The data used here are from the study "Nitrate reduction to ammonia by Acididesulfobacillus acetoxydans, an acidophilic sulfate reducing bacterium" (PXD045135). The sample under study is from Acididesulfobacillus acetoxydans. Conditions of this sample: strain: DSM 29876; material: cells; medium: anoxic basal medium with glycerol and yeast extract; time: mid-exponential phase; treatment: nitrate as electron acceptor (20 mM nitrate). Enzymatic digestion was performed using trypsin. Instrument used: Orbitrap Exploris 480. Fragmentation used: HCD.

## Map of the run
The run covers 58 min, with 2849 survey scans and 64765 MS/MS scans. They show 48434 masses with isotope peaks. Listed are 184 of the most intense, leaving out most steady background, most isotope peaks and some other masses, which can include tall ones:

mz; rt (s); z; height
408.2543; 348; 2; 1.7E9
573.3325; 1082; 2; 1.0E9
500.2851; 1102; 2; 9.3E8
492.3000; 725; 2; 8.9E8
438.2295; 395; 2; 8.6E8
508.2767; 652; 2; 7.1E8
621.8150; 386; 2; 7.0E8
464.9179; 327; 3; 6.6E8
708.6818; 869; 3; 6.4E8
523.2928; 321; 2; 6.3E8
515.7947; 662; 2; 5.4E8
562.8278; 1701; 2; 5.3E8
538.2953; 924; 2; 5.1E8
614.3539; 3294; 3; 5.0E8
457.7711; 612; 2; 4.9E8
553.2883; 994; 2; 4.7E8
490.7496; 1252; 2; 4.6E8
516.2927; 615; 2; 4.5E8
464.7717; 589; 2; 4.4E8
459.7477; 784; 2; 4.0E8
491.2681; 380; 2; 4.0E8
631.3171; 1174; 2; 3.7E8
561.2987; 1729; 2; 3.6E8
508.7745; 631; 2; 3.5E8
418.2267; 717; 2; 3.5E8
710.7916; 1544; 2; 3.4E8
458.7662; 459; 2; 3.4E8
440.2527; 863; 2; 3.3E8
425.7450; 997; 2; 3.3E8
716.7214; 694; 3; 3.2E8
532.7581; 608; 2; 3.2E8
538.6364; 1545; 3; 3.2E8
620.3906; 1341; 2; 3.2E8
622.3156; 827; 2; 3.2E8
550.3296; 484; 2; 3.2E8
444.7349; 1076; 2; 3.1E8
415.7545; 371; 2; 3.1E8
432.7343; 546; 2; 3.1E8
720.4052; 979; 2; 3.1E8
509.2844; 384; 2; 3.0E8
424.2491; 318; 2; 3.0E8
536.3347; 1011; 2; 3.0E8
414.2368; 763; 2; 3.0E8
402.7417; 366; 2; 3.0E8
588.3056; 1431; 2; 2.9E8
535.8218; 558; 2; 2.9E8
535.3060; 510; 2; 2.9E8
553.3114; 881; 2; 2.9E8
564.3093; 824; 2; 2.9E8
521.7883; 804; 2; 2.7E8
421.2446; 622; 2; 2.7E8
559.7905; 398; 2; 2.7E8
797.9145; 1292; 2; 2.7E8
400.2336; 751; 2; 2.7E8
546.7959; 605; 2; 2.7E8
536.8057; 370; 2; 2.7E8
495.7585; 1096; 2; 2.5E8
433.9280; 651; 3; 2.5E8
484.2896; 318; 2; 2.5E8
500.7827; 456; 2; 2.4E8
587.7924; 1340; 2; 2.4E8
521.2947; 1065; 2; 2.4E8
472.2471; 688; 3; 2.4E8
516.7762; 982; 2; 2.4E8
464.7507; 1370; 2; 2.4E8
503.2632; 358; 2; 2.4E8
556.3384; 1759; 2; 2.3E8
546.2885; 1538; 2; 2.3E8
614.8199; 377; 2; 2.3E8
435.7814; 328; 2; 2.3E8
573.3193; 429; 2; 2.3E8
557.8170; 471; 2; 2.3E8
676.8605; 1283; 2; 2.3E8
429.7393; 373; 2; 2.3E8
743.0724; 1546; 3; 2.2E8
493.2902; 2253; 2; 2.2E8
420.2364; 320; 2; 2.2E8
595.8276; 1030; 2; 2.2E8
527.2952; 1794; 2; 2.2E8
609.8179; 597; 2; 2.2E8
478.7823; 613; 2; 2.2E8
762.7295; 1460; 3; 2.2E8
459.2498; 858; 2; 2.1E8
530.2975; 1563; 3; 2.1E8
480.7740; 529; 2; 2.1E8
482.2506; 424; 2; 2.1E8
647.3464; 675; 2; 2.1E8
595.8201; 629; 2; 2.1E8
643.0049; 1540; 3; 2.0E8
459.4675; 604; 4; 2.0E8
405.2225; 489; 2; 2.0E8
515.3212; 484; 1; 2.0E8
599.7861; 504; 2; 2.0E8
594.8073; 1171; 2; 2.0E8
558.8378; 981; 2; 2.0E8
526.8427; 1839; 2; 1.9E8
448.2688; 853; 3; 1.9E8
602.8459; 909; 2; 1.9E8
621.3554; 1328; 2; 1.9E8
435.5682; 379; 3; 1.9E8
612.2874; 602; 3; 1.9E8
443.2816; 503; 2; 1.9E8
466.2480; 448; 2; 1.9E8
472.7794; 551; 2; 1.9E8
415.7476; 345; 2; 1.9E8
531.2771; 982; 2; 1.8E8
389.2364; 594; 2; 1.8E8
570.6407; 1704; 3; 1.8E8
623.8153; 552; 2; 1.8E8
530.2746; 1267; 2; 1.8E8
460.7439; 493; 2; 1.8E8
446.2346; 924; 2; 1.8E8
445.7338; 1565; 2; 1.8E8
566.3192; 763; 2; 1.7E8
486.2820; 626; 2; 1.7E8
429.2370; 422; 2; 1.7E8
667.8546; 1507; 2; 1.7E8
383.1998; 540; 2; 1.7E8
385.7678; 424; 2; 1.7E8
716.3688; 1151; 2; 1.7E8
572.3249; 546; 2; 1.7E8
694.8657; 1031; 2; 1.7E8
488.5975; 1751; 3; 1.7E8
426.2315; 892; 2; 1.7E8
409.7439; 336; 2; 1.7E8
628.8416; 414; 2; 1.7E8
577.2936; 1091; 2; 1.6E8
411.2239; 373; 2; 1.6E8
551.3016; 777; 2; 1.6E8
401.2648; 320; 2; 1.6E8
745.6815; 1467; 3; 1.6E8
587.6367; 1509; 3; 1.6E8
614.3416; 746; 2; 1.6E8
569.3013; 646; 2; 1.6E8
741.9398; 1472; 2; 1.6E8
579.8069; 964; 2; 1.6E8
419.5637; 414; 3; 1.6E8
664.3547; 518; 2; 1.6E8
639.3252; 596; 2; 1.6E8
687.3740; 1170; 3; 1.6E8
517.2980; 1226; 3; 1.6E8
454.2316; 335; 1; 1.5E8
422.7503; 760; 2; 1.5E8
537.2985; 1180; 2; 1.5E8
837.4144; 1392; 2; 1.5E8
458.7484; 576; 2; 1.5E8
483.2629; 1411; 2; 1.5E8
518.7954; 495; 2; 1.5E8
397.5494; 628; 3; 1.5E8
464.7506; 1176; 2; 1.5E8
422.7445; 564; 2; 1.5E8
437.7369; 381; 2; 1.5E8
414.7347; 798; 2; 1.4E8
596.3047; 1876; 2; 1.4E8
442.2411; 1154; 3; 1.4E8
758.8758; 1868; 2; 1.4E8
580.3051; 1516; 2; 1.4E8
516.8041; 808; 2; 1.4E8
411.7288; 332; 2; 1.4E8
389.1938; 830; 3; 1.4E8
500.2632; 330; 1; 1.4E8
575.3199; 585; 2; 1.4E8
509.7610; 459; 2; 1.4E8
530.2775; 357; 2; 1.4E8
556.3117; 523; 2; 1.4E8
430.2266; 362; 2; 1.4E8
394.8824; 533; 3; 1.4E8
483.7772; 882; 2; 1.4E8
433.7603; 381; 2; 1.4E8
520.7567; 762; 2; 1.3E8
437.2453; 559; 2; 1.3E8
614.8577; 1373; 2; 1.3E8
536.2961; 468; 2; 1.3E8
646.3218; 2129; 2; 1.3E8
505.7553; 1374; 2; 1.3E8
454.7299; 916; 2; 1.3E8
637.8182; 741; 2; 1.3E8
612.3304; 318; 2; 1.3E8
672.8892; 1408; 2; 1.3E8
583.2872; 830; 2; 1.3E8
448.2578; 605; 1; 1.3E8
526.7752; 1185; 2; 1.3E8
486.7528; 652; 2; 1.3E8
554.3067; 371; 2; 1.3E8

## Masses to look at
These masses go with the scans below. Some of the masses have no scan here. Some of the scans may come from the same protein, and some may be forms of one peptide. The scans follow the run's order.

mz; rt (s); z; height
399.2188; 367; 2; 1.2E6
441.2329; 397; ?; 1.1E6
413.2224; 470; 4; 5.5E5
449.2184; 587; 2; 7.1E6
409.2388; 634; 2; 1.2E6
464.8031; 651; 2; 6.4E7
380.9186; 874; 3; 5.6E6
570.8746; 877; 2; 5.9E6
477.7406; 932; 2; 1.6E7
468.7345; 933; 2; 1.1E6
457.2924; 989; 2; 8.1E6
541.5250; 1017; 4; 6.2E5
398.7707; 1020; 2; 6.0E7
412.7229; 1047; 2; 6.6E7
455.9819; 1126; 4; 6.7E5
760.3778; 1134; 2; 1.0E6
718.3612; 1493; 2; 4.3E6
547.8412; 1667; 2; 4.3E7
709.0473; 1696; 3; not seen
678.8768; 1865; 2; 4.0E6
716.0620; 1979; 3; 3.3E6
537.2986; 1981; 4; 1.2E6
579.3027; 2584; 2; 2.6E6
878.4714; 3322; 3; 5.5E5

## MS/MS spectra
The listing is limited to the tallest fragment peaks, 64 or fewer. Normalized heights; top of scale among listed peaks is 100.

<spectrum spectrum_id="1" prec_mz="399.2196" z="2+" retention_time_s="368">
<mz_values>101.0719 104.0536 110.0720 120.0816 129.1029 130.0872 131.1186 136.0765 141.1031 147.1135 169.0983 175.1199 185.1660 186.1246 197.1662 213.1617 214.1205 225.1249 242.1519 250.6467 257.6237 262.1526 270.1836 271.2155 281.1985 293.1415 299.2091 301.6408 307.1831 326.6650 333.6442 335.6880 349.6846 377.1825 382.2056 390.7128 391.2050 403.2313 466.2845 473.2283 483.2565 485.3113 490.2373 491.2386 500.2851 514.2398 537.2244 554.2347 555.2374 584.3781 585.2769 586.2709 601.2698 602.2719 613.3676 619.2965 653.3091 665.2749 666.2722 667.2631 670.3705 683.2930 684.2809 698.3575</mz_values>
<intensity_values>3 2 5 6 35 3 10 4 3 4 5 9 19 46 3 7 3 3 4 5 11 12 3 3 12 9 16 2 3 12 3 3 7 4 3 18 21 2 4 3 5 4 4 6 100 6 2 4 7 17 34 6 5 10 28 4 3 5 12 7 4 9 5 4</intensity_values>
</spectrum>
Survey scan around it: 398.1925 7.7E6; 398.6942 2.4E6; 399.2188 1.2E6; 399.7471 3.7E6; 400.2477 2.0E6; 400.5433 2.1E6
Annotated peaks: 175.12 = y1, 262.15 = y2, 377.18 = y3, 514.24 = y4, 257.62 = y4^2+, 585.28 = y5, 293.14 = y5^2+, 698.36 = y6, 349.68 = y6^2+, 213.16 = b2, 185.17 = a2, 110.07 = imm(H)
Hits:
#1 VIAHDSR | almost certain, 99%
Protein: Phosphoglucomutase (DEACI_2489, A0A8S0X5N7)

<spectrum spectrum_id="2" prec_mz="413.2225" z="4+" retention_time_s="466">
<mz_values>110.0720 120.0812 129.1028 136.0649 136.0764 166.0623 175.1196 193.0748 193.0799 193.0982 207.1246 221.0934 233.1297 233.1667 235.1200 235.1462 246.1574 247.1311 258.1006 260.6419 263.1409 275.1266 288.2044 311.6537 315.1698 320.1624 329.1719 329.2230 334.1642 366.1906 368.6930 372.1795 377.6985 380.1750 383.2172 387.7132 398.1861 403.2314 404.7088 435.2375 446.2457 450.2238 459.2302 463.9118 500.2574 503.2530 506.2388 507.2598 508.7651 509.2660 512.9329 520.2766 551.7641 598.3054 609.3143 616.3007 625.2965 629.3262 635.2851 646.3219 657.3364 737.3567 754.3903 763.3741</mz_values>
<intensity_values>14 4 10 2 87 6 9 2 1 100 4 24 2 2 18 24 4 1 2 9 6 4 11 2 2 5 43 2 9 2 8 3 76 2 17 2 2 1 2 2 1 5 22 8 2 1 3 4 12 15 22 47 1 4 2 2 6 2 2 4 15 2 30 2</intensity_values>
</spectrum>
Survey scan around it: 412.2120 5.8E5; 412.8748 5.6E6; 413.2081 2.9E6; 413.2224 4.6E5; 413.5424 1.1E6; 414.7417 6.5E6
Annotated peaks: 175.12 = y1, 288.20 = y2, 403.23 = y3, 646.32 = y5, 387.71 = y6^2+, 463.91 = y11^3+, 512.93 = y12^3+, 233.17 = a2, 120.08 = imm(F)
Hits:
#1 IFSRDEKKQDDLR | highly likely, 90%
Protein: UDP-glucose 4-epimerase (DEACI_2085, A0A8S0VYL3)
Looks chimeric with: GYVYPHHHAR, 3+, precursor 412.87. Ions: 221.09 = b2, 246.16 = y2, 320.16 = b3, 383.22 = y3, 520.28 = y4, 657.34 = y5, 754.39 = y6

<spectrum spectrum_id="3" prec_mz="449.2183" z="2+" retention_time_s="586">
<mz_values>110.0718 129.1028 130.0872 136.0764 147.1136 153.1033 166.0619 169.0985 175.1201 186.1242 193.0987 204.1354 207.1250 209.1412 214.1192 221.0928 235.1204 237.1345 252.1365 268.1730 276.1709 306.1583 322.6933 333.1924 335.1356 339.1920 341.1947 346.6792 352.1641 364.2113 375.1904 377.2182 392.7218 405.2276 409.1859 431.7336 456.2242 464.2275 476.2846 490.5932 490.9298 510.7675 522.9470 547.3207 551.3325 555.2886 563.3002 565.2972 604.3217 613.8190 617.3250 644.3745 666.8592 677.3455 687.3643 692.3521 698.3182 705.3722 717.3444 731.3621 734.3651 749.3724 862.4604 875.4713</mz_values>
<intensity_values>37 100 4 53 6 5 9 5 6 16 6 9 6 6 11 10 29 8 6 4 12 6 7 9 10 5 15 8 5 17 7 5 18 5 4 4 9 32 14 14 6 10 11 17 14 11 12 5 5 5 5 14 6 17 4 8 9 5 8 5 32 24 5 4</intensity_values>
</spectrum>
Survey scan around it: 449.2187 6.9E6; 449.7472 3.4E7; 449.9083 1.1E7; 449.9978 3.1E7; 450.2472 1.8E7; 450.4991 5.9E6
Annotated peaks: 175.12 = y1, 333.19 = y3, 464.23 = y4, 563.30 = y5, 677.35 = y6, 734.37 = y7, 221.09 = b2, 335.14 = b3, 717.34 = y7-NH3, 193.10 = a2, 136.08 = imm(Y)
Hits:
#1 YGNVMASR | almost certain, 99%
Protein: UDP-glucose 4-epimerase (DEACI_2085, A0A8S0VYL3)
Looks chimeric with: TKPHVNVGTIGHVDHGK, 4+, precursor 449.75. Ions: 147.11 = y1, 204.14 = y2, 341.19 = y3, 456.22 = y4, 555.29 = y5, 692.35 = y6, 749.37 = y7, 862.46 = y8

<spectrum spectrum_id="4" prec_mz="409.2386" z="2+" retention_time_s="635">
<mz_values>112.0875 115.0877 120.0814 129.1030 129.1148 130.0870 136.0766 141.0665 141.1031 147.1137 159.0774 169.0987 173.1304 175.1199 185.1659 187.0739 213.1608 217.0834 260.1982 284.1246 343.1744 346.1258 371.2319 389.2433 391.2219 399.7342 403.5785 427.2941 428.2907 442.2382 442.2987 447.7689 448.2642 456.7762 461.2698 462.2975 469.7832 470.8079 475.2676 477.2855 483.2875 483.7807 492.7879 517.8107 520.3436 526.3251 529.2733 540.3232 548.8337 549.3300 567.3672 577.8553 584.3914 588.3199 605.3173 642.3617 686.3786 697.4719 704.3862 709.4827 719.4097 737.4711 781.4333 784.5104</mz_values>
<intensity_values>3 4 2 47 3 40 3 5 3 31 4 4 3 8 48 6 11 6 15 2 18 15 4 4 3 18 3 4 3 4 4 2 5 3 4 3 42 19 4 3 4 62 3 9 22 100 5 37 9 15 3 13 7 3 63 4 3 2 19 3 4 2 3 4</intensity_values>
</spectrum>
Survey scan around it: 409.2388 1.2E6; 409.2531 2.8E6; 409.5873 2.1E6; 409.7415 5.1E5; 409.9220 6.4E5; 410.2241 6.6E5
Annotated peaks: 147.11 = y1, 260.20 = y2, 389.24 = y3, 605.32 = y5, 704.39 = y6, 213.16 = b2, 129.10 = y1-H2O, 130.09 = y1-NH3, 371.23 = y3-H2O, 686.38 = y6-H2O, 185.17 = a2, 346.13 = int SEE
Hits:
#1 LVSEELK | highly likely, 95%
Protein: Collagen triple helix repeat protein (DEACI_2330, A0ABP1XGI7)

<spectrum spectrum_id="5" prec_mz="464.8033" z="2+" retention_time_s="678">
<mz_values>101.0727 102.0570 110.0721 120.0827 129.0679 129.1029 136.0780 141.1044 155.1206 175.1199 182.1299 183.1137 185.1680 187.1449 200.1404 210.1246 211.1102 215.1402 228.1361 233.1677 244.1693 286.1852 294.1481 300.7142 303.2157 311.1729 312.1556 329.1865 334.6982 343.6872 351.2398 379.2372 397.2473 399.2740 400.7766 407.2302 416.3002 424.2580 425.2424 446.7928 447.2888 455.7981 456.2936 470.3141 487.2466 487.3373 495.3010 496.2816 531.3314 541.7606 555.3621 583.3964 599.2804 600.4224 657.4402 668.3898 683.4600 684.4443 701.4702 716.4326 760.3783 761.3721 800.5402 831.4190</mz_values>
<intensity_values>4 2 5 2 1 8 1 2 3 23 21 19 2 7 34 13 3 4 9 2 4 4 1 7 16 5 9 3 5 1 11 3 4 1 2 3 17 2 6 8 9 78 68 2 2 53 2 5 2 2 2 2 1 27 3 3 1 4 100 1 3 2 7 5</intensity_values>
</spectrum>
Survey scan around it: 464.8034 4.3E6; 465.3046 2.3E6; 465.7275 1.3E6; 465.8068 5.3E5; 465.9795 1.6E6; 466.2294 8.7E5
Annotated peaks: 175.12 = y1, 303.22 = y2, 416.30 = y3, 487.34 = y4, 244.17 = y4^2+, 600.42 = y5, 300.71 = y5^2+, 701.47 = y6, 351.24 = y6^2+, 800.54 = y7, 400.78 = y7^2+, 228.14 = b2, 329.19 = b3, 286.19 = y2-NH3, 399.27 = y3-NH3, 470.31 = y4-NH3, 583.40 = y5-NH3, 683.46 = y6-H2O, 684.44 = y6-NH3, 210.12 = b2-H2O, 211.11 = b2-NH3, 311.17 = b3-H2O, 312.16 = b3-NH3, 424.26 = b4-H2O, 425.24 = b4-NH3, 496.28 = b5-NH3, 101.07 = a1, 200.14 = a2, 455.80 = p-H2O^2+, 456.29 = p-NH3^2+, 187.14 = int TL-CO, 215.14 = int TL
Hits:
#1 QVTLAIKR | almost certain, 99%
Protein: Small ribosomal subunit protein bS18 (rpsR, A0A8S0W1R9)

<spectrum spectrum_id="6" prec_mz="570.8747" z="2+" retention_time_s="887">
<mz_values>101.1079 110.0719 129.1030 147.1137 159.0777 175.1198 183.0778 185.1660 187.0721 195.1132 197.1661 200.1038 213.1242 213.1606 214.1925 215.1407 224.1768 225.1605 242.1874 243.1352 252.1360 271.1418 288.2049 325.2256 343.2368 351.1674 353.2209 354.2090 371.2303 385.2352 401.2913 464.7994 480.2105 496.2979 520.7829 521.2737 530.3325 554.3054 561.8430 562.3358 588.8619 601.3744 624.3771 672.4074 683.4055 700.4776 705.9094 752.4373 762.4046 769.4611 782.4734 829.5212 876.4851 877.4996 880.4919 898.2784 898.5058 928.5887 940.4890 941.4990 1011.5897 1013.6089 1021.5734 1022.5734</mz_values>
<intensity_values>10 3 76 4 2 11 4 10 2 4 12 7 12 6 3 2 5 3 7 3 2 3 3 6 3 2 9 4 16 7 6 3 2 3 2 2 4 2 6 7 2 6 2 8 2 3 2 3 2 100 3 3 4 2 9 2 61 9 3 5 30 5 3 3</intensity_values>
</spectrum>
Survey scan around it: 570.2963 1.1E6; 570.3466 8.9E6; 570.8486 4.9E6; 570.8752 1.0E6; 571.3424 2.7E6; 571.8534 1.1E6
Annotated peaks: 147.11 = y1, 700.48 = y6, 829.52 = y7, 928.59 = y8, 464.80 = y8^2+, 213.16 = b2, 782.47 = b7, 129.10 = y1-H2O, 185.17 = a2, 101.11 = imm(K)
Hits:
#1 VIVEKVNIVK | highly likely, 90%
Protein: Large ribosomal subunit protein uL24 (rplX, A0A8S0WEI2)
Looks chimeric with: KIEPAAEIIR, 2+, precursor 570.35. Ions: 175.12 = y1, 242.19 = b2, 288.20 = y2, 371.23 = b3, 401.29 = y3, 530.33 = y4, 601.37 = y5, 672.41 = y6, 769.46 = y7, 898.51 = y8, 1011.59 = y9

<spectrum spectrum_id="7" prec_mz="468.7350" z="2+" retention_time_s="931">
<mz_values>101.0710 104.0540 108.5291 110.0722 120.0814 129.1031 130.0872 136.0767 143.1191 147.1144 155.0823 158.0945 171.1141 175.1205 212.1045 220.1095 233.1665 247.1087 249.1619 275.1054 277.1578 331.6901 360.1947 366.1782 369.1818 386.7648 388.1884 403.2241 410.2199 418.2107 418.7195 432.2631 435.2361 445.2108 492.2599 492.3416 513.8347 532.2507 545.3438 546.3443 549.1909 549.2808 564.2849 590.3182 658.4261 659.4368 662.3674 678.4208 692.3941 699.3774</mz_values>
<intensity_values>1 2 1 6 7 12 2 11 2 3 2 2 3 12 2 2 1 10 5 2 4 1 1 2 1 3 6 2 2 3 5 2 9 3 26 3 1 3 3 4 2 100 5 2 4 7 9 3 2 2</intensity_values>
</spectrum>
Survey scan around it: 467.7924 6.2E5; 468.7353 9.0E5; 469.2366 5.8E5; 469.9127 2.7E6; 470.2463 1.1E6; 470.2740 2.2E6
Annotated peaks: 175.12 = y1, 435.24 = y3, 492.26 = y4, 549.28 = y5, 662.37 = y6, 331.69 = y6^2+, 275.11 = b2, 388.19 = b3, 445.21 = b4, 158.09 = y1-NH3, 418.21 = y3-NH3, 532.25 = y5-NH3, 247.11 = a2, 360.19 = a3, 143.12 = int LG-CO, 155.08 = int GP, 171.11 = int LG, 212.10 = int GGP, 249.16 = int YL-CO, 277.16 = int YL, 136.08 = imm(Y)
Hits:
#1 [-18.0106]-EYLGGPYR | more likely than not, 75%
#2 another sequence or form | less likely, 25%
Protein: Phosphoglucomutase (DEACI_2489, A0A8S0X5N7), if the peptide is right

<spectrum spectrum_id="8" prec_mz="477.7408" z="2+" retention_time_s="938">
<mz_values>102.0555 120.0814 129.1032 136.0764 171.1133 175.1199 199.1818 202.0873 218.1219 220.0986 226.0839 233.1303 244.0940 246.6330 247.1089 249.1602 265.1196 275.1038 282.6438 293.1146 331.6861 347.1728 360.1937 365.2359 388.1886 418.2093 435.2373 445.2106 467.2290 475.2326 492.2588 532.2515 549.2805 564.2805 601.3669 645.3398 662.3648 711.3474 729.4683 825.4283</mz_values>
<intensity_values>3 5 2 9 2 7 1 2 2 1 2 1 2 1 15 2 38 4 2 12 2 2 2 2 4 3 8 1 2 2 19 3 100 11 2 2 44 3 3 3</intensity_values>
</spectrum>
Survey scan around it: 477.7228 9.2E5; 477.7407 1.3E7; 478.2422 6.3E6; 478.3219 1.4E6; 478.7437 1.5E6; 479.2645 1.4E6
Annotated peaks: 175.12 = y1, 435.24 = y3, 492.26 = y4, 246.63 = y4^2+, 549.28 = y5, 662.36 = y6, 331.69 = y6^2+, 825.43 = y7, 293.11 = b2, 418.21 = y3-NH3, 475.23 = y4-NH3, 532.25 = y5-NH3, 645.34 = y6-NH3, 275.10 = b2-H2O, 388.19 = b3-H2O, 445.21 = b4-H2O, 102.06 = a1, 265.12 = a2, 171.11 = int LG, 136.08 = imm(Y)
Hits:
#1 EYLGGPYR | almost certain, 99%
Protein: Phosphoglucomutase (DEACI_2489, A0A8S0X5N7)

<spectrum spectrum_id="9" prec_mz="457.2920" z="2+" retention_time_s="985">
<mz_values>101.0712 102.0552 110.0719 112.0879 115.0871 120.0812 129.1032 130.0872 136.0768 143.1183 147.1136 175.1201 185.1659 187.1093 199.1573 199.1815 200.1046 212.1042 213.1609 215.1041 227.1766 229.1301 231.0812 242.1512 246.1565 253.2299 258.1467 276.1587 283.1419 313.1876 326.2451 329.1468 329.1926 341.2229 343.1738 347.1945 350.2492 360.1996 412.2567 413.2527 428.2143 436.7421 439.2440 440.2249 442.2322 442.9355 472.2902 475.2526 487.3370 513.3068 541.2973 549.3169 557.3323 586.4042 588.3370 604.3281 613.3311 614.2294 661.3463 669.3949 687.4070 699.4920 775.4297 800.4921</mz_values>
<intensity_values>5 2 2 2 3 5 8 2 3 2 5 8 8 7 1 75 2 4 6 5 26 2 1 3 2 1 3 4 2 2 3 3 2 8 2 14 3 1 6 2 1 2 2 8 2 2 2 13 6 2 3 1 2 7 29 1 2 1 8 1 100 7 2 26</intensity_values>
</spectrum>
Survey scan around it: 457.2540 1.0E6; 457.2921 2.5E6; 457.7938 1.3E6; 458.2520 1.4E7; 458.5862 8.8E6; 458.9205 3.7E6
Annotated peaks: 147.11 = y1, 276.16 = y2, 347.19 = y3, 475.25 = y4, 588.34 = y5, 687.41 = y6, 800.49 = y7, 227.18 = b2, 326.25 = b3, 129.10 = y1-H2O, 130.09 = y1-NH3, 258.15 = y2-H2O, 669.39 = y6-H2O, 199.18 = a2, 185.17 = int IV-CO, 200.10 = int QA, 213.16 = int IV, 242.15 = int LQ, 313.19 = int LQA, 329.15 = int QAE, 341.22 = int VLQ, 412.26 = int VLQA, 442.23 = int LQAE, 101.07 = imm(Q), 102.06 = imm(E)
Hits:
#1 IIVLQAEK | almost certain, 99%
Protein: CheW-like domain protein (DEACI_0274, A0A8S0WHX1)
Looks chimeric with: GKDLQAVGFPNAR, 3+, precursor 458.25. Ions: 175.12 = y1, 246.16 = y2, 360.20 = y3, 604.33 = y5, 613.33 = b6, 661.35 = y6

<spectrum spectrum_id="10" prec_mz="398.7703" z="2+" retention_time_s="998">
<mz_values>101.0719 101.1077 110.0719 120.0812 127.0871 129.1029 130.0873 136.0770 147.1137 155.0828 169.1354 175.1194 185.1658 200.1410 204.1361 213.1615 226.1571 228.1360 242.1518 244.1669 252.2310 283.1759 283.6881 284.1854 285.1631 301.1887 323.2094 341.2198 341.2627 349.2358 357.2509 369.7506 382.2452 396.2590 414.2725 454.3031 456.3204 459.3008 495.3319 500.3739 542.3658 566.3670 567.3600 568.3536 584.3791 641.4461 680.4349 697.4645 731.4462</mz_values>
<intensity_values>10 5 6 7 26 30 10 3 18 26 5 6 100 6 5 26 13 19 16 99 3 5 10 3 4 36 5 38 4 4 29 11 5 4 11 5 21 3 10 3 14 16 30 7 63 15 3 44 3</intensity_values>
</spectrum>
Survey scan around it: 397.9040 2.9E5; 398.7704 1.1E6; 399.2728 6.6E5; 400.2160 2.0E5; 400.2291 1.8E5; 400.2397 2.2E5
Annotated peaks: 147.11 = y1, 244.17 = y2, 357.25 = y3, 456.32 = y4, 584.38 = y5, 697.46 = y6, 349.24 = y6^2+, 213.16 = b2, 341.22 = b3, 129.10 = y1-H2O, 130.09 = y1-NH3, 226.16 = y2-H2O, 680.43 = y6-NH3, 323.21 = b3-H2O, 185.17 = a2, 200.14 = int QV-CO, 228.14 = int QV, 242.15 = int LQ, 454.30 = int LQVL, 101.07 = imm(Q), 101.11 = imm(K)
Hits:
#1 VLQVLPK | almost certain, 99%
Protein: Large ribosomal subunit protein uL24 (rplX, A0A8S0WEI2)

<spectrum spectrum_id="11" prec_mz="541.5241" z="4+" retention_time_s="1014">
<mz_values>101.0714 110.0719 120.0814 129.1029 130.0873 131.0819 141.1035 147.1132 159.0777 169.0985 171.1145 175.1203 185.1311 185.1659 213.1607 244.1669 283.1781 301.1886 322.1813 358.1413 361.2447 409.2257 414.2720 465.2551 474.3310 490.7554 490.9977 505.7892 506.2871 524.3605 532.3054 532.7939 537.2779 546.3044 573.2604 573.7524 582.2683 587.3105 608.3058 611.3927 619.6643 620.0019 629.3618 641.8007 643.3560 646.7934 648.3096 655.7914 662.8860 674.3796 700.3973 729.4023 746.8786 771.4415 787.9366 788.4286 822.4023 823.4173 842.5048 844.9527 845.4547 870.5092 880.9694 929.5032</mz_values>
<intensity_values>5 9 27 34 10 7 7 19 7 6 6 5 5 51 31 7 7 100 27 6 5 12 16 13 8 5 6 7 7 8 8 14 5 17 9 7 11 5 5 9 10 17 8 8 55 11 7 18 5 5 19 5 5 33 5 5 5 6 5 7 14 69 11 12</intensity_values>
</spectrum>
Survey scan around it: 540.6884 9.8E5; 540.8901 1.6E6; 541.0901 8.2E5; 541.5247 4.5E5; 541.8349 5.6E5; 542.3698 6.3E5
Annotated peaks: 175.12 = y1, 546.30 = y5, 643.36 = y6, 322.18 = y6^2+, 582.27 = b10^2+, 655.79 = b11^2+, 573.26 = b10-H2O^2+, 573.75 = b10-NH3^2+, 646.79 = b11-H2O^2+, 283.18 = int PGK, 101.07 = imm(Q), 110.07 = imm(H), 120.08 = imm(F)
Hits:
#1 FGHYKEGQESFPLPGKEGR | highly likely, 90%
Protein: Phosphoglucomutase (DEACI_2489, A0A8S0X5N7)

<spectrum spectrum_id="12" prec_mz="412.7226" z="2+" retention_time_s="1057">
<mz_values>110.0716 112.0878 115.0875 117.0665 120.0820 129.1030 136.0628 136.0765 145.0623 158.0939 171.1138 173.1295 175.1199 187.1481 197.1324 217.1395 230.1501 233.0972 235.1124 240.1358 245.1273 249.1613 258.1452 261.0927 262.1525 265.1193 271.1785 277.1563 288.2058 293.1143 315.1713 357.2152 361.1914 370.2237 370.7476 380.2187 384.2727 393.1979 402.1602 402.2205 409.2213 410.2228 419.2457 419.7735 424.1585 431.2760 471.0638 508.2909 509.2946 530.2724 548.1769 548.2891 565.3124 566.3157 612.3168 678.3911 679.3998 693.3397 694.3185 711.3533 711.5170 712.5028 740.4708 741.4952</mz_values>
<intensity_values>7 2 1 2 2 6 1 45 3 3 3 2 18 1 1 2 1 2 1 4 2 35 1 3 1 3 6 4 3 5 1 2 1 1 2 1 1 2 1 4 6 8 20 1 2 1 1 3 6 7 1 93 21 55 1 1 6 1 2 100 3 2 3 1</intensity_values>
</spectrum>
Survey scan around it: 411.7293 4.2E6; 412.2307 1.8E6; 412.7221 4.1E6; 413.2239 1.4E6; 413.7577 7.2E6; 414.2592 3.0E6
Annotated peaks: -
Hits: unassigned
Several fragments fit a peptide of similar m/z: GSIGVFSR, 2+, precursor 411.73. Ions: 145.06 = b2, 175.12 = y1, 258.15 = b3, 262.15 = y2, 409.22 = y3, 508.29 = y4, 565.31 = y5, 678.39 = y6

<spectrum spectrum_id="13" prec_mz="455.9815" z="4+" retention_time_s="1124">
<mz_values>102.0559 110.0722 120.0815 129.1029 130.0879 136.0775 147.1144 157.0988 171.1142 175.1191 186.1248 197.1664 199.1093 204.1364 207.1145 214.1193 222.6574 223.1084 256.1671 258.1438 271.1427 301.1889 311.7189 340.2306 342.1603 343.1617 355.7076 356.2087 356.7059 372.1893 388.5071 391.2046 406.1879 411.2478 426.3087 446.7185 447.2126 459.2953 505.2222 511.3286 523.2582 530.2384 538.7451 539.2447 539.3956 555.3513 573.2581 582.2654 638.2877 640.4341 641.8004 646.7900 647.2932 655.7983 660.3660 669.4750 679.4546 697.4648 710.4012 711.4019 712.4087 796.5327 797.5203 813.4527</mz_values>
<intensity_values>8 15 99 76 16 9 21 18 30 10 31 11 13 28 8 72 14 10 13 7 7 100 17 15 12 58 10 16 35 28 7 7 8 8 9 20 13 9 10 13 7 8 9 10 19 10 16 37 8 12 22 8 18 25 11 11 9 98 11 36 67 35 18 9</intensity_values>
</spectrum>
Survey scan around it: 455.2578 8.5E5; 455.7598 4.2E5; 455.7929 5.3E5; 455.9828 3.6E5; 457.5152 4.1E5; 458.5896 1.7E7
Relative to scan 11, this peptide measures about 342.17 Da lighter. The peaks in common include scan 11's b10^2+ and b11^2+. Moved by the same mass: that scan's y5 to 204.14 (y2 here), y6 to 301.19 (y3 here).
Annotated peaks: 147.11 = y1, 204.14 = y2, 301.19 = y3, 511.33 = y5, 256.17 = y5^2+, 342.16 = b3, 505.22 = b4, 538.75 = b9^2+, 582.27 = b10^2+, 388.51 = b10^3+, 655.80 = b11^2+, 129.10 = y1-H2O, 130.09 = y1-NH3, 186.12 = y2-H2O, 530.24 = b9-NH3^2+, 573.26 = b10-H2O^2+, 646.79 = b11-H2O^2+, 647.29 = b11-NH3^2+, 102.06 = imm(E), 110.07 = imm(H), 120.08 = imm(F), 136.08 = imm(Y), 539.24 = b9^2+ M+1
Hits:
#1 FGHYKEGQESFPLPGK | almost certain, 99%
Protein: Phosphoglucomutase (DEACI_2489, A0A8S0X5N7)

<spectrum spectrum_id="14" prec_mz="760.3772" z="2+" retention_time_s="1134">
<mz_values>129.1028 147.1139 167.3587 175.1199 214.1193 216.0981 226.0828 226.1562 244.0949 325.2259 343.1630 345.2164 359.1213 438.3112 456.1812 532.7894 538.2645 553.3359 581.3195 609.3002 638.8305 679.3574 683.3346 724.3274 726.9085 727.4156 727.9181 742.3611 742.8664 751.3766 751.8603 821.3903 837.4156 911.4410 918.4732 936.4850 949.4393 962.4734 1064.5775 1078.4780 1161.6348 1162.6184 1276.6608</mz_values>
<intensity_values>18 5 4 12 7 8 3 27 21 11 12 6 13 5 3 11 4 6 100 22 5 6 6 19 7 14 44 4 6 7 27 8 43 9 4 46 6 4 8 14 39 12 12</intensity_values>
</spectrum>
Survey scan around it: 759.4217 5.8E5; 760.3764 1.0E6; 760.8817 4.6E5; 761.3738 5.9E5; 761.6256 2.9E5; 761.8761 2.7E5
Annotated peaks: 175.12 = y1, 538.26 = y4, 609.30 = y5, 724.33 = y6, 837.42 = y7, 936.49 = y8, 1064.58 = y9, 532.79 = y9^2+, 1161.63 = y10, 581.32 = y10^2+, 1276.66 = y11, 638.83 = y11^2+, 244.09 = b2, 359.12 = b3, 456.18 = b4, 683.33 = b6, 911.44 = b8, 918.47 = y8-H2O, 226.08 = b2-H2O, 216.10 = a2, 751.38 = p-H2O^2+, 751.86 = p-NH3^2+, 226.16 = int PK, 325.23 = int PKV, 438.31 = int PKVL, 553.34 = int PKVLD
Hits:
#1 NEDPKVLDASFER | almost certain, 99%
Protein: Phosphoglucomutase (DEACI_2489, A0A8S0X5N7)

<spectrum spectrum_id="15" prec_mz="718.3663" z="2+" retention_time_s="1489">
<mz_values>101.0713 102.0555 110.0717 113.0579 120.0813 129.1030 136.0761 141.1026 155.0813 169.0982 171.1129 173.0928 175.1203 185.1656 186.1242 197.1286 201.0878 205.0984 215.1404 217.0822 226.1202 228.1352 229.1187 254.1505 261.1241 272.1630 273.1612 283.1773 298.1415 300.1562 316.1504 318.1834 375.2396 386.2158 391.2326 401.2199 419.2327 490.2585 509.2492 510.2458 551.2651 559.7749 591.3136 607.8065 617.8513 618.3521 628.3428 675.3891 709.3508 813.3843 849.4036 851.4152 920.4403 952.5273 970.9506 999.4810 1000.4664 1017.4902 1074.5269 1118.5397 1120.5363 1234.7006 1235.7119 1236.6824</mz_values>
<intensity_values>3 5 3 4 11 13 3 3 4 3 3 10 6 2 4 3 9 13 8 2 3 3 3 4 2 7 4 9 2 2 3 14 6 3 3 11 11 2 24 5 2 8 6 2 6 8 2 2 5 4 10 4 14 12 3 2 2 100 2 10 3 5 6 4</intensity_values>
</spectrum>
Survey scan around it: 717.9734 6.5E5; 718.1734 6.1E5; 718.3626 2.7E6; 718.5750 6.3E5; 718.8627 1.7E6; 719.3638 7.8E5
Annotated peaks: 175.12 = y1, 375.24 = y3, 591.31 = y5, 849.40 = y7, 920.44 = y8, 1017.49 = y9, 509.25 = y9^2+, 1118.54 = y10, 559.77 = y10^2+, 205.10 = b2, 318.18 = b3, 419.23 = b4, 999.48 = y9-H2O, 1000.47 = y9-NH3, 551.27 = y10-NH3^2+, 607.81 = y11-NH3^2+, 401.22 = b4-H2O, 709.35 = p-H2O^2+, 141.10 = int PA-CO, 169.10 = int PA, 171.11 = int GL, 197.13 = int LT-H2O, 215.14 = int LT, 217.08 = int TD, 229.12 = int DL, 254.15 = int GLT-H2O, 272.16 = int GLT, 298.14 = int PAE, 316.15 = int DLS, 102.06 = imm(E), 120.08 = imm(F)
Hits:
#1 FGLTPAEETDLSR | highly likely, 90%
Protein: CheW-like domain protein (DEACI_0274, A0A8S0WHX1)
Looks chimeric with: AETDVVTISHHHFDHDAVQVLPGKPQVIEGPGR, 5+, precursor 717.97. Ions: 201.09 = b2, 386.22 = y4, 628.34 = y6, 952.53 = y9, 1234.70 = y12

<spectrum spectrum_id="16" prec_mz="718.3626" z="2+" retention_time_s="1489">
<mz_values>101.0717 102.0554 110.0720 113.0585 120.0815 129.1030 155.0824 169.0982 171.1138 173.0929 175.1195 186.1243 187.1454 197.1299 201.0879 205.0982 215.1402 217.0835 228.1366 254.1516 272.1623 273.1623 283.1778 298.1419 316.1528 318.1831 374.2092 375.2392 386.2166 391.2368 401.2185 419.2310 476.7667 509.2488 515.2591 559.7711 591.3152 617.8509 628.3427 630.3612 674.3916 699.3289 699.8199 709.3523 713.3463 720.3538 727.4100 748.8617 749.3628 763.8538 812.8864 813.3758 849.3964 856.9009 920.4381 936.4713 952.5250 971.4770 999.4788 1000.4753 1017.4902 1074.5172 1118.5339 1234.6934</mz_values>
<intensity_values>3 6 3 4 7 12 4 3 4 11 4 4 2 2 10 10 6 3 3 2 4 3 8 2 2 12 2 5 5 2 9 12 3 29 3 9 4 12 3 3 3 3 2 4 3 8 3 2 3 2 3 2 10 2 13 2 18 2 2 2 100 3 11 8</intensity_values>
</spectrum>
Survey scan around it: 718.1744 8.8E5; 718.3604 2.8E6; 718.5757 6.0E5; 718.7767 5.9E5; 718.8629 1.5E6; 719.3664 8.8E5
The same precursor as scan 15 and at about the same time. The peaks in common include scan 15's y3, y5, y7, y8, y9, y9^2+, y10 and y10^2+.
Annotated peaks: 175.12 = y1, 375.24 = y3, 591.32 = y5, 720.35 = y6, 849.40 = y7, 920.44 = y8, 1017.49 = y9, 509.25 = y9^2+, 1118.53 = y10, 559.77 = y10^2+, 205.10 = b2, 318.18 = b3, 419.23 = b4, 999.48 = y9-H2O, 1000.48 = y9-NH3, 401.22 = b4-H2O, 391.24 = a4, 709.35 = p-H2O^2+, 169.10 = int PA, 171.11 = int GL, 187.15 = int LT-CO, 197.13 = int LT-H2O, 215.14 = int LT, 217.08 = int TD, 254.15 = int GLT-H2O, 272.16 = int GLT, 298.14 = int PAE, 316.15 = int DLS, 102.06 = imm(E), 120.08 = imm(F)
Hits:
#1 FGLTPAEETDLSR | almost certain, 99%
Protein: CheW-like domain protein (DEACI_0274, A0A8S0WHX1)
Looks chimeric with: AETDVVTISHHHFDHDAVQVLPGKPQVIEGPGR, 5+, precursor 717.97. Ions: 201.09 = b2, 386.22 = y4, 515.26 = y5, 628.34 = y6, 727.41 = y7, 952.53 = y9, 1234.69 = y12

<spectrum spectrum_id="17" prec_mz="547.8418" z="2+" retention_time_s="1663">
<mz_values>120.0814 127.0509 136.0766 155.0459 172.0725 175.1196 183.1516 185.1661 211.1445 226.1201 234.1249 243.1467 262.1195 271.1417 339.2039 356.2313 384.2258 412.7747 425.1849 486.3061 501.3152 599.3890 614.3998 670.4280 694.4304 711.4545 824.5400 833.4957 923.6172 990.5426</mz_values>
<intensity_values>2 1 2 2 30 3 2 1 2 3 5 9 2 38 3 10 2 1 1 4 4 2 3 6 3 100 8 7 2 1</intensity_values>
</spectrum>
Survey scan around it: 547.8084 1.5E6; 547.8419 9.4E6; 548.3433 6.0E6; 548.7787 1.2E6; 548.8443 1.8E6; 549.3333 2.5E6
Annotated peaks: 175.12 = y1, 501.32 = y4, 614.40 = y5, 711.45 = y6, 356.23 = y6^2+, 824.54 = y7, 412.77 = y7^2+, 172.07 = b2, 271.14 = b3, 384.23 = b4, 694.43 = y6-NH3, 155.05 = b2-NH3, 243.15 = a3, 183.15 = int IP-CO, 211.14 = int IP
Hits:
#1 GNVIPIVNLR | almost certain, 99%
Protein: CheW-like domain protein (DEACI_0274, A0A8S0WHX1)
Looks chimeric with: NFYALPITR, 2+, precursor 547.81. Ions: 262.12 = b2, 425.18 = b3, 486.31 = y4, 599.39 = y5, 670.43 = y6, 833.50 = y7

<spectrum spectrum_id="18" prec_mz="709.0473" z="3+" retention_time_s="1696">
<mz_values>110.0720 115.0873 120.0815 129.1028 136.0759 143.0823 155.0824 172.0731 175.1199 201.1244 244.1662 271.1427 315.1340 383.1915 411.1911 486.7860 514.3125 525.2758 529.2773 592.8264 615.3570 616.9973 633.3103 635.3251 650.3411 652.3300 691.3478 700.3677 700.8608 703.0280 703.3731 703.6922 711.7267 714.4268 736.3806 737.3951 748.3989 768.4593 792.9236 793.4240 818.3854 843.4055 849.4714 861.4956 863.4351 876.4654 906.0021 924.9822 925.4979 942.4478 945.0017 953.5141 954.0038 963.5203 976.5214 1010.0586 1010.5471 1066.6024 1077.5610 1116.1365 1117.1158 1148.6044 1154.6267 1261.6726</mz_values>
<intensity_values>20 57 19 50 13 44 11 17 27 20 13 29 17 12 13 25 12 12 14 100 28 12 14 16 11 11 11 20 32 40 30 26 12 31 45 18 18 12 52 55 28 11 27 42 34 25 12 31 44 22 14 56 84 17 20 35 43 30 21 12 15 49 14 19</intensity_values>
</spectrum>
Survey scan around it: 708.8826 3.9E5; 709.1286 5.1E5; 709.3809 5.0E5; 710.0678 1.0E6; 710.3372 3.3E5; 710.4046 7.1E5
Annotated peaks: 175.12 = y1, 486.79 = y9^2+, 592.83 = y11^2+, 650.34 = y12^2+, 700.86 = y13^2+, 736.38 = y14^2+, 792.92 = y15^2+, 849.47 = y16^2+, 906.00 = y17^2+, 963.52 = y18^2+, 315.13 = b3, 411.19 = b4-NH3, 703.37 = p-NH3^3+, 793.42 = y15^2+ M+1
Hits:
#1 QADLLLATDPDSDRLGVVAR | almost certain, 99%
Protein: Phosphoglucomutase (DEACI_2489, A0A8S0X5N7)

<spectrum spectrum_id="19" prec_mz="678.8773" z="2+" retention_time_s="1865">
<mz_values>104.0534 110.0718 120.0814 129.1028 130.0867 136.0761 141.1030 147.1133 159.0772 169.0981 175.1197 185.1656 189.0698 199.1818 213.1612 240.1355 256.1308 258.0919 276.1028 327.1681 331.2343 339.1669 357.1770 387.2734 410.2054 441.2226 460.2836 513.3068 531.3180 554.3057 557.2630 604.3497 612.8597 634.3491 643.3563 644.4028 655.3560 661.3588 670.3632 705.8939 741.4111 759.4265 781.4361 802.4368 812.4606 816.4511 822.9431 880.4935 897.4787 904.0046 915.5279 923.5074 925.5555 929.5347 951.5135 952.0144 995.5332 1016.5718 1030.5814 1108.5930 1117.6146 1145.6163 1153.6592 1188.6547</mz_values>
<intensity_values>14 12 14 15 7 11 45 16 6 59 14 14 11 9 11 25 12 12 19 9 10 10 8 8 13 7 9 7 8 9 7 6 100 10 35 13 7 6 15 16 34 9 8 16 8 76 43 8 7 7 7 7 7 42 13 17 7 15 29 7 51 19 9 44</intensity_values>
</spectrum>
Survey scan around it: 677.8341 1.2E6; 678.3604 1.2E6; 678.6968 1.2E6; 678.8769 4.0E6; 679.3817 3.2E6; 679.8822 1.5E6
Annotated peaks: 147.11 = y1, 331.23 = y3, 460.28 = y4, 531.32 = y5, 644.40 = y6, 759.43 = y7, 816.45 = y8, 929.53 = y9, 1030.58 = y10, 1117.61 = y11, 1188.65 = y12, 643.36 = y13^2+, 169.10 = b2, 240.14 = b3, 327.17 = b4, 897.48 = b10, 129.10 = y1-H2O, 130.09 = y1-NH3, 513.31 = y5-H2O, 741.41 = y7-H2O, 634.35 = y13-H2O^2+, 410.21 = b5-H2O, 141.10 = a2, 670.36 = p-NH3^2+, 159.08 = int AS, 256.13 = int PAS, 357.18 = int PAST
Hits:
#1 APASTIGDLAEALK | almost certain, 99%
Protein: UDP-glucose 4-epimerase (DEACI_2085, A0A8S0VYL3)
Looks chimeric with: ILSDRNLLLDVNLIHER, 3+, precursor 678.40. Ions: 175.12 = y1, 441.22 = y3, 554.31 = y4, 781.44 = y6, 925.56 = b8, 995.53 = y8, 1153.66 = b10

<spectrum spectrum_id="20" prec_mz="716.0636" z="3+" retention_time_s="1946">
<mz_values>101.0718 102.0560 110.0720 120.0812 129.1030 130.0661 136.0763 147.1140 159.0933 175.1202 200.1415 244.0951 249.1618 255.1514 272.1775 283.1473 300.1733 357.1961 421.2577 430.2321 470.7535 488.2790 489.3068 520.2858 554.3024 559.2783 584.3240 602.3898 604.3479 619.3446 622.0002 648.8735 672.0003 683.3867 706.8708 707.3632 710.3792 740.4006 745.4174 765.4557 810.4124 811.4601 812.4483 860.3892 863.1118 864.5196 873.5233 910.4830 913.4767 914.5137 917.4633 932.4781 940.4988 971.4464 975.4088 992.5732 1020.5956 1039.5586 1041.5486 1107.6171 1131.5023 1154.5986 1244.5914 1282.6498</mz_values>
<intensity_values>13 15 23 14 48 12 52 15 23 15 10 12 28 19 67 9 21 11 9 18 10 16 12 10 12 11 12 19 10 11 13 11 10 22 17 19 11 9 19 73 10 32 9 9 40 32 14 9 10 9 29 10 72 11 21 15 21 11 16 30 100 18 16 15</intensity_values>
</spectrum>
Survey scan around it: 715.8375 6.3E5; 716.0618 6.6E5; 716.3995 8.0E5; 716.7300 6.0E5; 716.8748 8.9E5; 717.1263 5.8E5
Annotated peaks: 147.11 = y1, 489.31 = y4, 602.39 = y5, 765.46 = y6, 864.52 = y7, 992.57 = y8, 1107.62 = y9, 554.30 = y9^2+, 421.26 = b4, 584.32 = b5, 683.39 = b6, 740.40 = b7, 811.46 = b8, 940.50 = b9, 470.75 = b9^2+, 1039.56 = b10, 520.29 = b10^2+, 1154.60 = b11, 1282.65 = b12, 129.10 = y1-H2O, 488.28 = y8-NH3^2+, 710.38 = p-NH3^3+, 244.10 = int DQ, 101.07 = imm(Q), 102.06 = imm(E), 110.07 = imm(H), 136.08 = imm(Y)
Hits:
#1 GLLHYVGAEVDQVYLDKVK | almost certain, 99%
Protein: Phosphoglucomutase (DEACI_2489, A0A8S0X5N7)

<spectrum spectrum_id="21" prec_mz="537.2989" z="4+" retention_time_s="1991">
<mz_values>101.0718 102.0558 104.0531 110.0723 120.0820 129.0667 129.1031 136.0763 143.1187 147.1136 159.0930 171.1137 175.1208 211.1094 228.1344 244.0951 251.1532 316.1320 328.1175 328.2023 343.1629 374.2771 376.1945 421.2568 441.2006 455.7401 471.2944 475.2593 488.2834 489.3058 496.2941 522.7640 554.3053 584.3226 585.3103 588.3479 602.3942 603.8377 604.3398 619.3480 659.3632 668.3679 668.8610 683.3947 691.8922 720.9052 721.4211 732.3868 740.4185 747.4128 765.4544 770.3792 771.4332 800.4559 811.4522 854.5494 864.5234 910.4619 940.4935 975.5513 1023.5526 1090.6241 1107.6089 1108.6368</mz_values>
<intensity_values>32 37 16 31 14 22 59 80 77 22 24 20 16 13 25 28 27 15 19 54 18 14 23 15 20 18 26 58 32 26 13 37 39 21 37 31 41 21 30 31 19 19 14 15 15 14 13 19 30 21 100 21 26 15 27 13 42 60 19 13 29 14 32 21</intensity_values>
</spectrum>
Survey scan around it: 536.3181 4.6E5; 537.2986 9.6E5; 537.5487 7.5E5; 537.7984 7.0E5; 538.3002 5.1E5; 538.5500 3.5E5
The same neutral mass as scan 20, at another charge. Shared peaks include scan 20's b9, y1, y4, y5, y6, y7, y9 and y9^2+.
Annotated peaks: 147.11 = y1, 374.28 = y3, 489.31 = y4, 602.39 = y5, 765.45 = y6, 864.52 = y7, 1107.61 = y9, 554.31 = y9^2+, 603.84 = y10^2+, 668.37 = y11^2+, 732.39 = y13^2+, 659.36 = y17^3+, 171.11 = b2, 421.26 = b4, 584.32 = b5, 683.39 = b6, 740.42 = b7, 811.45 = b8, 940.49 = b9, 129.10 = y1-H2O, 471.29 = y4-H2O, 975.55 = y8-NH3, 488.28 = y8-NH3^2+, 143.12 = a2, 129.07 = int GA, 228.13 = int QV, 244.10 = int DQ, 251.15 = int LH, 343.16 = int VDQ, 101.07 = imm(Q), 102.06 = imm(E), 110.07 = imm(H), 136.08 = imm(Y), 604.34 = y10^2+ M+1
Hits:
#1 GLLHYVGAEVDQVYLDKVK | almost certain, 99%
Protein: Phosphoglucomutase (DEACI_2489, A0A8S0X5N7)

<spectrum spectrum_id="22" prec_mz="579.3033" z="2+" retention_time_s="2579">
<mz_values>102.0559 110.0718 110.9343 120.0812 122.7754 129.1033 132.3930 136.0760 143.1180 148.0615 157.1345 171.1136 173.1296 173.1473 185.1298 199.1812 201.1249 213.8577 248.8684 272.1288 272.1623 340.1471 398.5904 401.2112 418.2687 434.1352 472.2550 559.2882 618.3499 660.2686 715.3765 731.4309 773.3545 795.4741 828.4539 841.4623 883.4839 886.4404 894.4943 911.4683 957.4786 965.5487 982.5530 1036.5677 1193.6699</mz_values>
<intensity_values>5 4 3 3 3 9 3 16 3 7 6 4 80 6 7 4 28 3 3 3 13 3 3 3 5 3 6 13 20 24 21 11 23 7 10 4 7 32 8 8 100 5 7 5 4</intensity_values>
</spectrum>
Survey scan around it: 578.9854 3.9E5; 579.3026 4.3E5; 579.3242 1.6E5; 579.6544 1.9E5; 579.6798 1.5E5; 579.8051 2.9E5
Annotated peaks: -
Hits: not identified

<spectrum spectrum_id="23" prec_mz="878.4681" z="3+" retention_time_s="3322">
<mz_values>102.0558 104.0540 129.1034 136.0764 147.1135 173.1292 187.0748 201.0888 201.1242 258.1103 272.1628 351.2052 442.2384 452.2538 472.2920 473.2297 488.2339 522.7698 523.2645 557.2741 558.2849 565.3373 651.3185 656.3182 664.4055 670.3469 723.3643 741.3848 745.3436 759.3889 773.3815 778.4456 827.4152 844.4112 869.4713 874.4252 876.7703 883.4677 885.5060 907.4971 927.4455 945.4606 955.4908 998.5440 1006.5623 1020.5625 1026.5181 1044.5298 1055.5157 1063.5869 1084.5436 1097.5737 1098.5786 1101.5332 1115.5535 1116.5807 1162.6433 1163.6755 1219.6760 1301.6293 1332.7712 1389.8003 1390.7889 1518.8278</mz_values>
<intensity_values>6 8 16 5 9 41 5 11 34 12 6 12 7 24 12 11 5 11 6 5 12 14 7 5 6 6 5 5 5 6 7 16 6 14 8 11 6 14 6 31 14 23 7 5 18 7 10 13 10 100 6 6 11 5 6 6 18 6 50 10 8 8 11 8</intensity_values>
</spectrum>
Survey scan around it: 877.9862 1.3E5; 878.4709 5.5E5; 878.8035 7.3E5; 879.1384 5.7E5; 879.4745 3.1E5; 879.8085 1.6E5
Annotated peaks: 147.11 = y1, 351.21 = y3, 452.25 = y4, 565.34 = y5, 664.41 = y6, 778.45 = y7, 907.50 = y8, 1006.56 = y9, 1063.59 = y10, 1162.64 = y11, 1219.68 = y12, 1332.77 = y13, 1389.80 = y14, 1518.83 = y15, 201.12 = b2, 272.16 = b3, 759.39 = b8, 874.43 = b9, 945.46 = b10, 1044.53 = b11, 1115.55 = b12, 1301.63 = b14, 129.10 = y1-H2O, 442.24 = b5-H2O, 670.35 = b7-H2O, 741.38 = b8-H2O, 927.45 = b10-H2O, 1026.52 = b11-H2O, 173.13 = a2, 201.09 = int AE, 258.11 = int ADA, 102.06 = imm(E)
Hits:
#1 TVASTDLADAVAEGLGVGVENVLTGFK | almost certain, 99%
Protein: Phosphoglucomutase (DEACI_2489, A0A8S0X5N7)

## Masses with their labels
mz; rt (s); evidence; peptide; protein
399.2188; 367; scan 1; VIAHDSR; Phosphoglucomutase (A0A8S0X5N7)
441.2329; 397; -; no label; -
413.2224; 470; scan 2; IFSRDEKKQDDLR; UDP-glucose 4-epimerase (A0A8S0VYL3)
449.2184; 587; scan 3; YGNVMASR; UDP-glucose 4-epimerase (A0A8S0VYL3)
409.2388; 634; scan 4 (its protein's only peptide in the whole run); LVSEELK; Collagen triple helix repeat protein (A0ABP1XGI7) (rests on one peptide)
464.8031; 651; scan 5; QVTLAIKR; rpsR
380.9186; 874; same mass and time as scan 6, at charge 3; VIVEKVNIVK; rplX
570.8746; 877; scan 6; VIVEKVNIVK; rplX
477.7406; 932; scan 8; EYLGGPYR; Phosphoglucomutase (A0A8S0X5N7)
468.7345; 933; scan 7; [-18.0106]-EYLGGPYR (uncertain); Phosphoglucomutase (A0A8S0X5N7), if the peptide is right
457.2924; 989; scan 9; IIVLQAEK; CheW-like domain protein (A0A8S0WHX1)
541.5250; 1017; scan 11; FGHYKEGQESFPLPGKEGR; Phosphoglucomutase (A0A8S0X5N7)
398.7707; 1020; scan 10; VLQVLPK; rplX
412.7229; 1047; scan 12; no label; -
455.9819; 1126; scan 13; FGHYKEGQESFPLPGK; Phosphoglucomutase (A0A8S0X5N7)
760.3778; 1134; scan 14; NEDPKVLDASFER; Phosphoglucomutase (A0A8S0X5N7)
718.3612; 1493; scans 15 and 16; FGLTPAEETDLSR; CheW-like domain protein (A0A8S0WHX1)
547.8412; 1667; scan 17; GNVIPIVNLR; CheW-like domain protein (A0A8S0WHX1)
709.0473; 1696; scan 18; QADLLLATDPDSDRLGVVAR; Phosphoglucomutase (A0A8S0X5N7)
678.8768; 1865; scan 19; APASTIGDLAEALK; UDP-glucose 4-epimerase (A0A8S0VYL3)
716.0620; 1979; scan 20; GLLHYVGAEVDQVYLDKVK; Phosphoglucomutase (A0A8S0X5N7)
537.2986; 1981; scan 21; GLLHYVGAEVDQVYLDKVK; Phosphoglucomutase (A0A8S0X5N7)
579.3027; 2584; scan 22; no label; -
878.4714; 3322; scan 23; TVASTDLADAVAEGLGVGVENVLTGFK; Phosphoglucomutase (A0A8S0X5N7)

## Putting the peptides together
- Scans 1, 8, 11, 13, 14, 18, 20, 21 and 23: 8 peptides of Phosphoglucomutase (DEACI_2489, A0A8S0X5N7). These scans cover residues 87-93, 196-214, 295-322, 356-382, 453-471 and 553-565 of its 586 residues. Scan 7 may belong here too.
- Scans 2, 3 and 19: 3 peptides of UDP-glucose 4-epimerase (DEACI_2085, A0A8S0VYL3). These scans cover residues 34-46, 164-171 and 226-239 of its 337 residues.
- Scans 6 and 10: 2 peptides of Large ribosomal subunit protein uL24 (rplX, A0A8S0WEI2). These scans cover residues 30-36 and 40-49 of its 111 residues.
- Scans 9, 15, 16 and 17: 3 peptides of CheW-like domain protein (DEACI_0274, A0A8S0WHX1). These scans cover residues 50-59 and 62-82 of its 148 residues.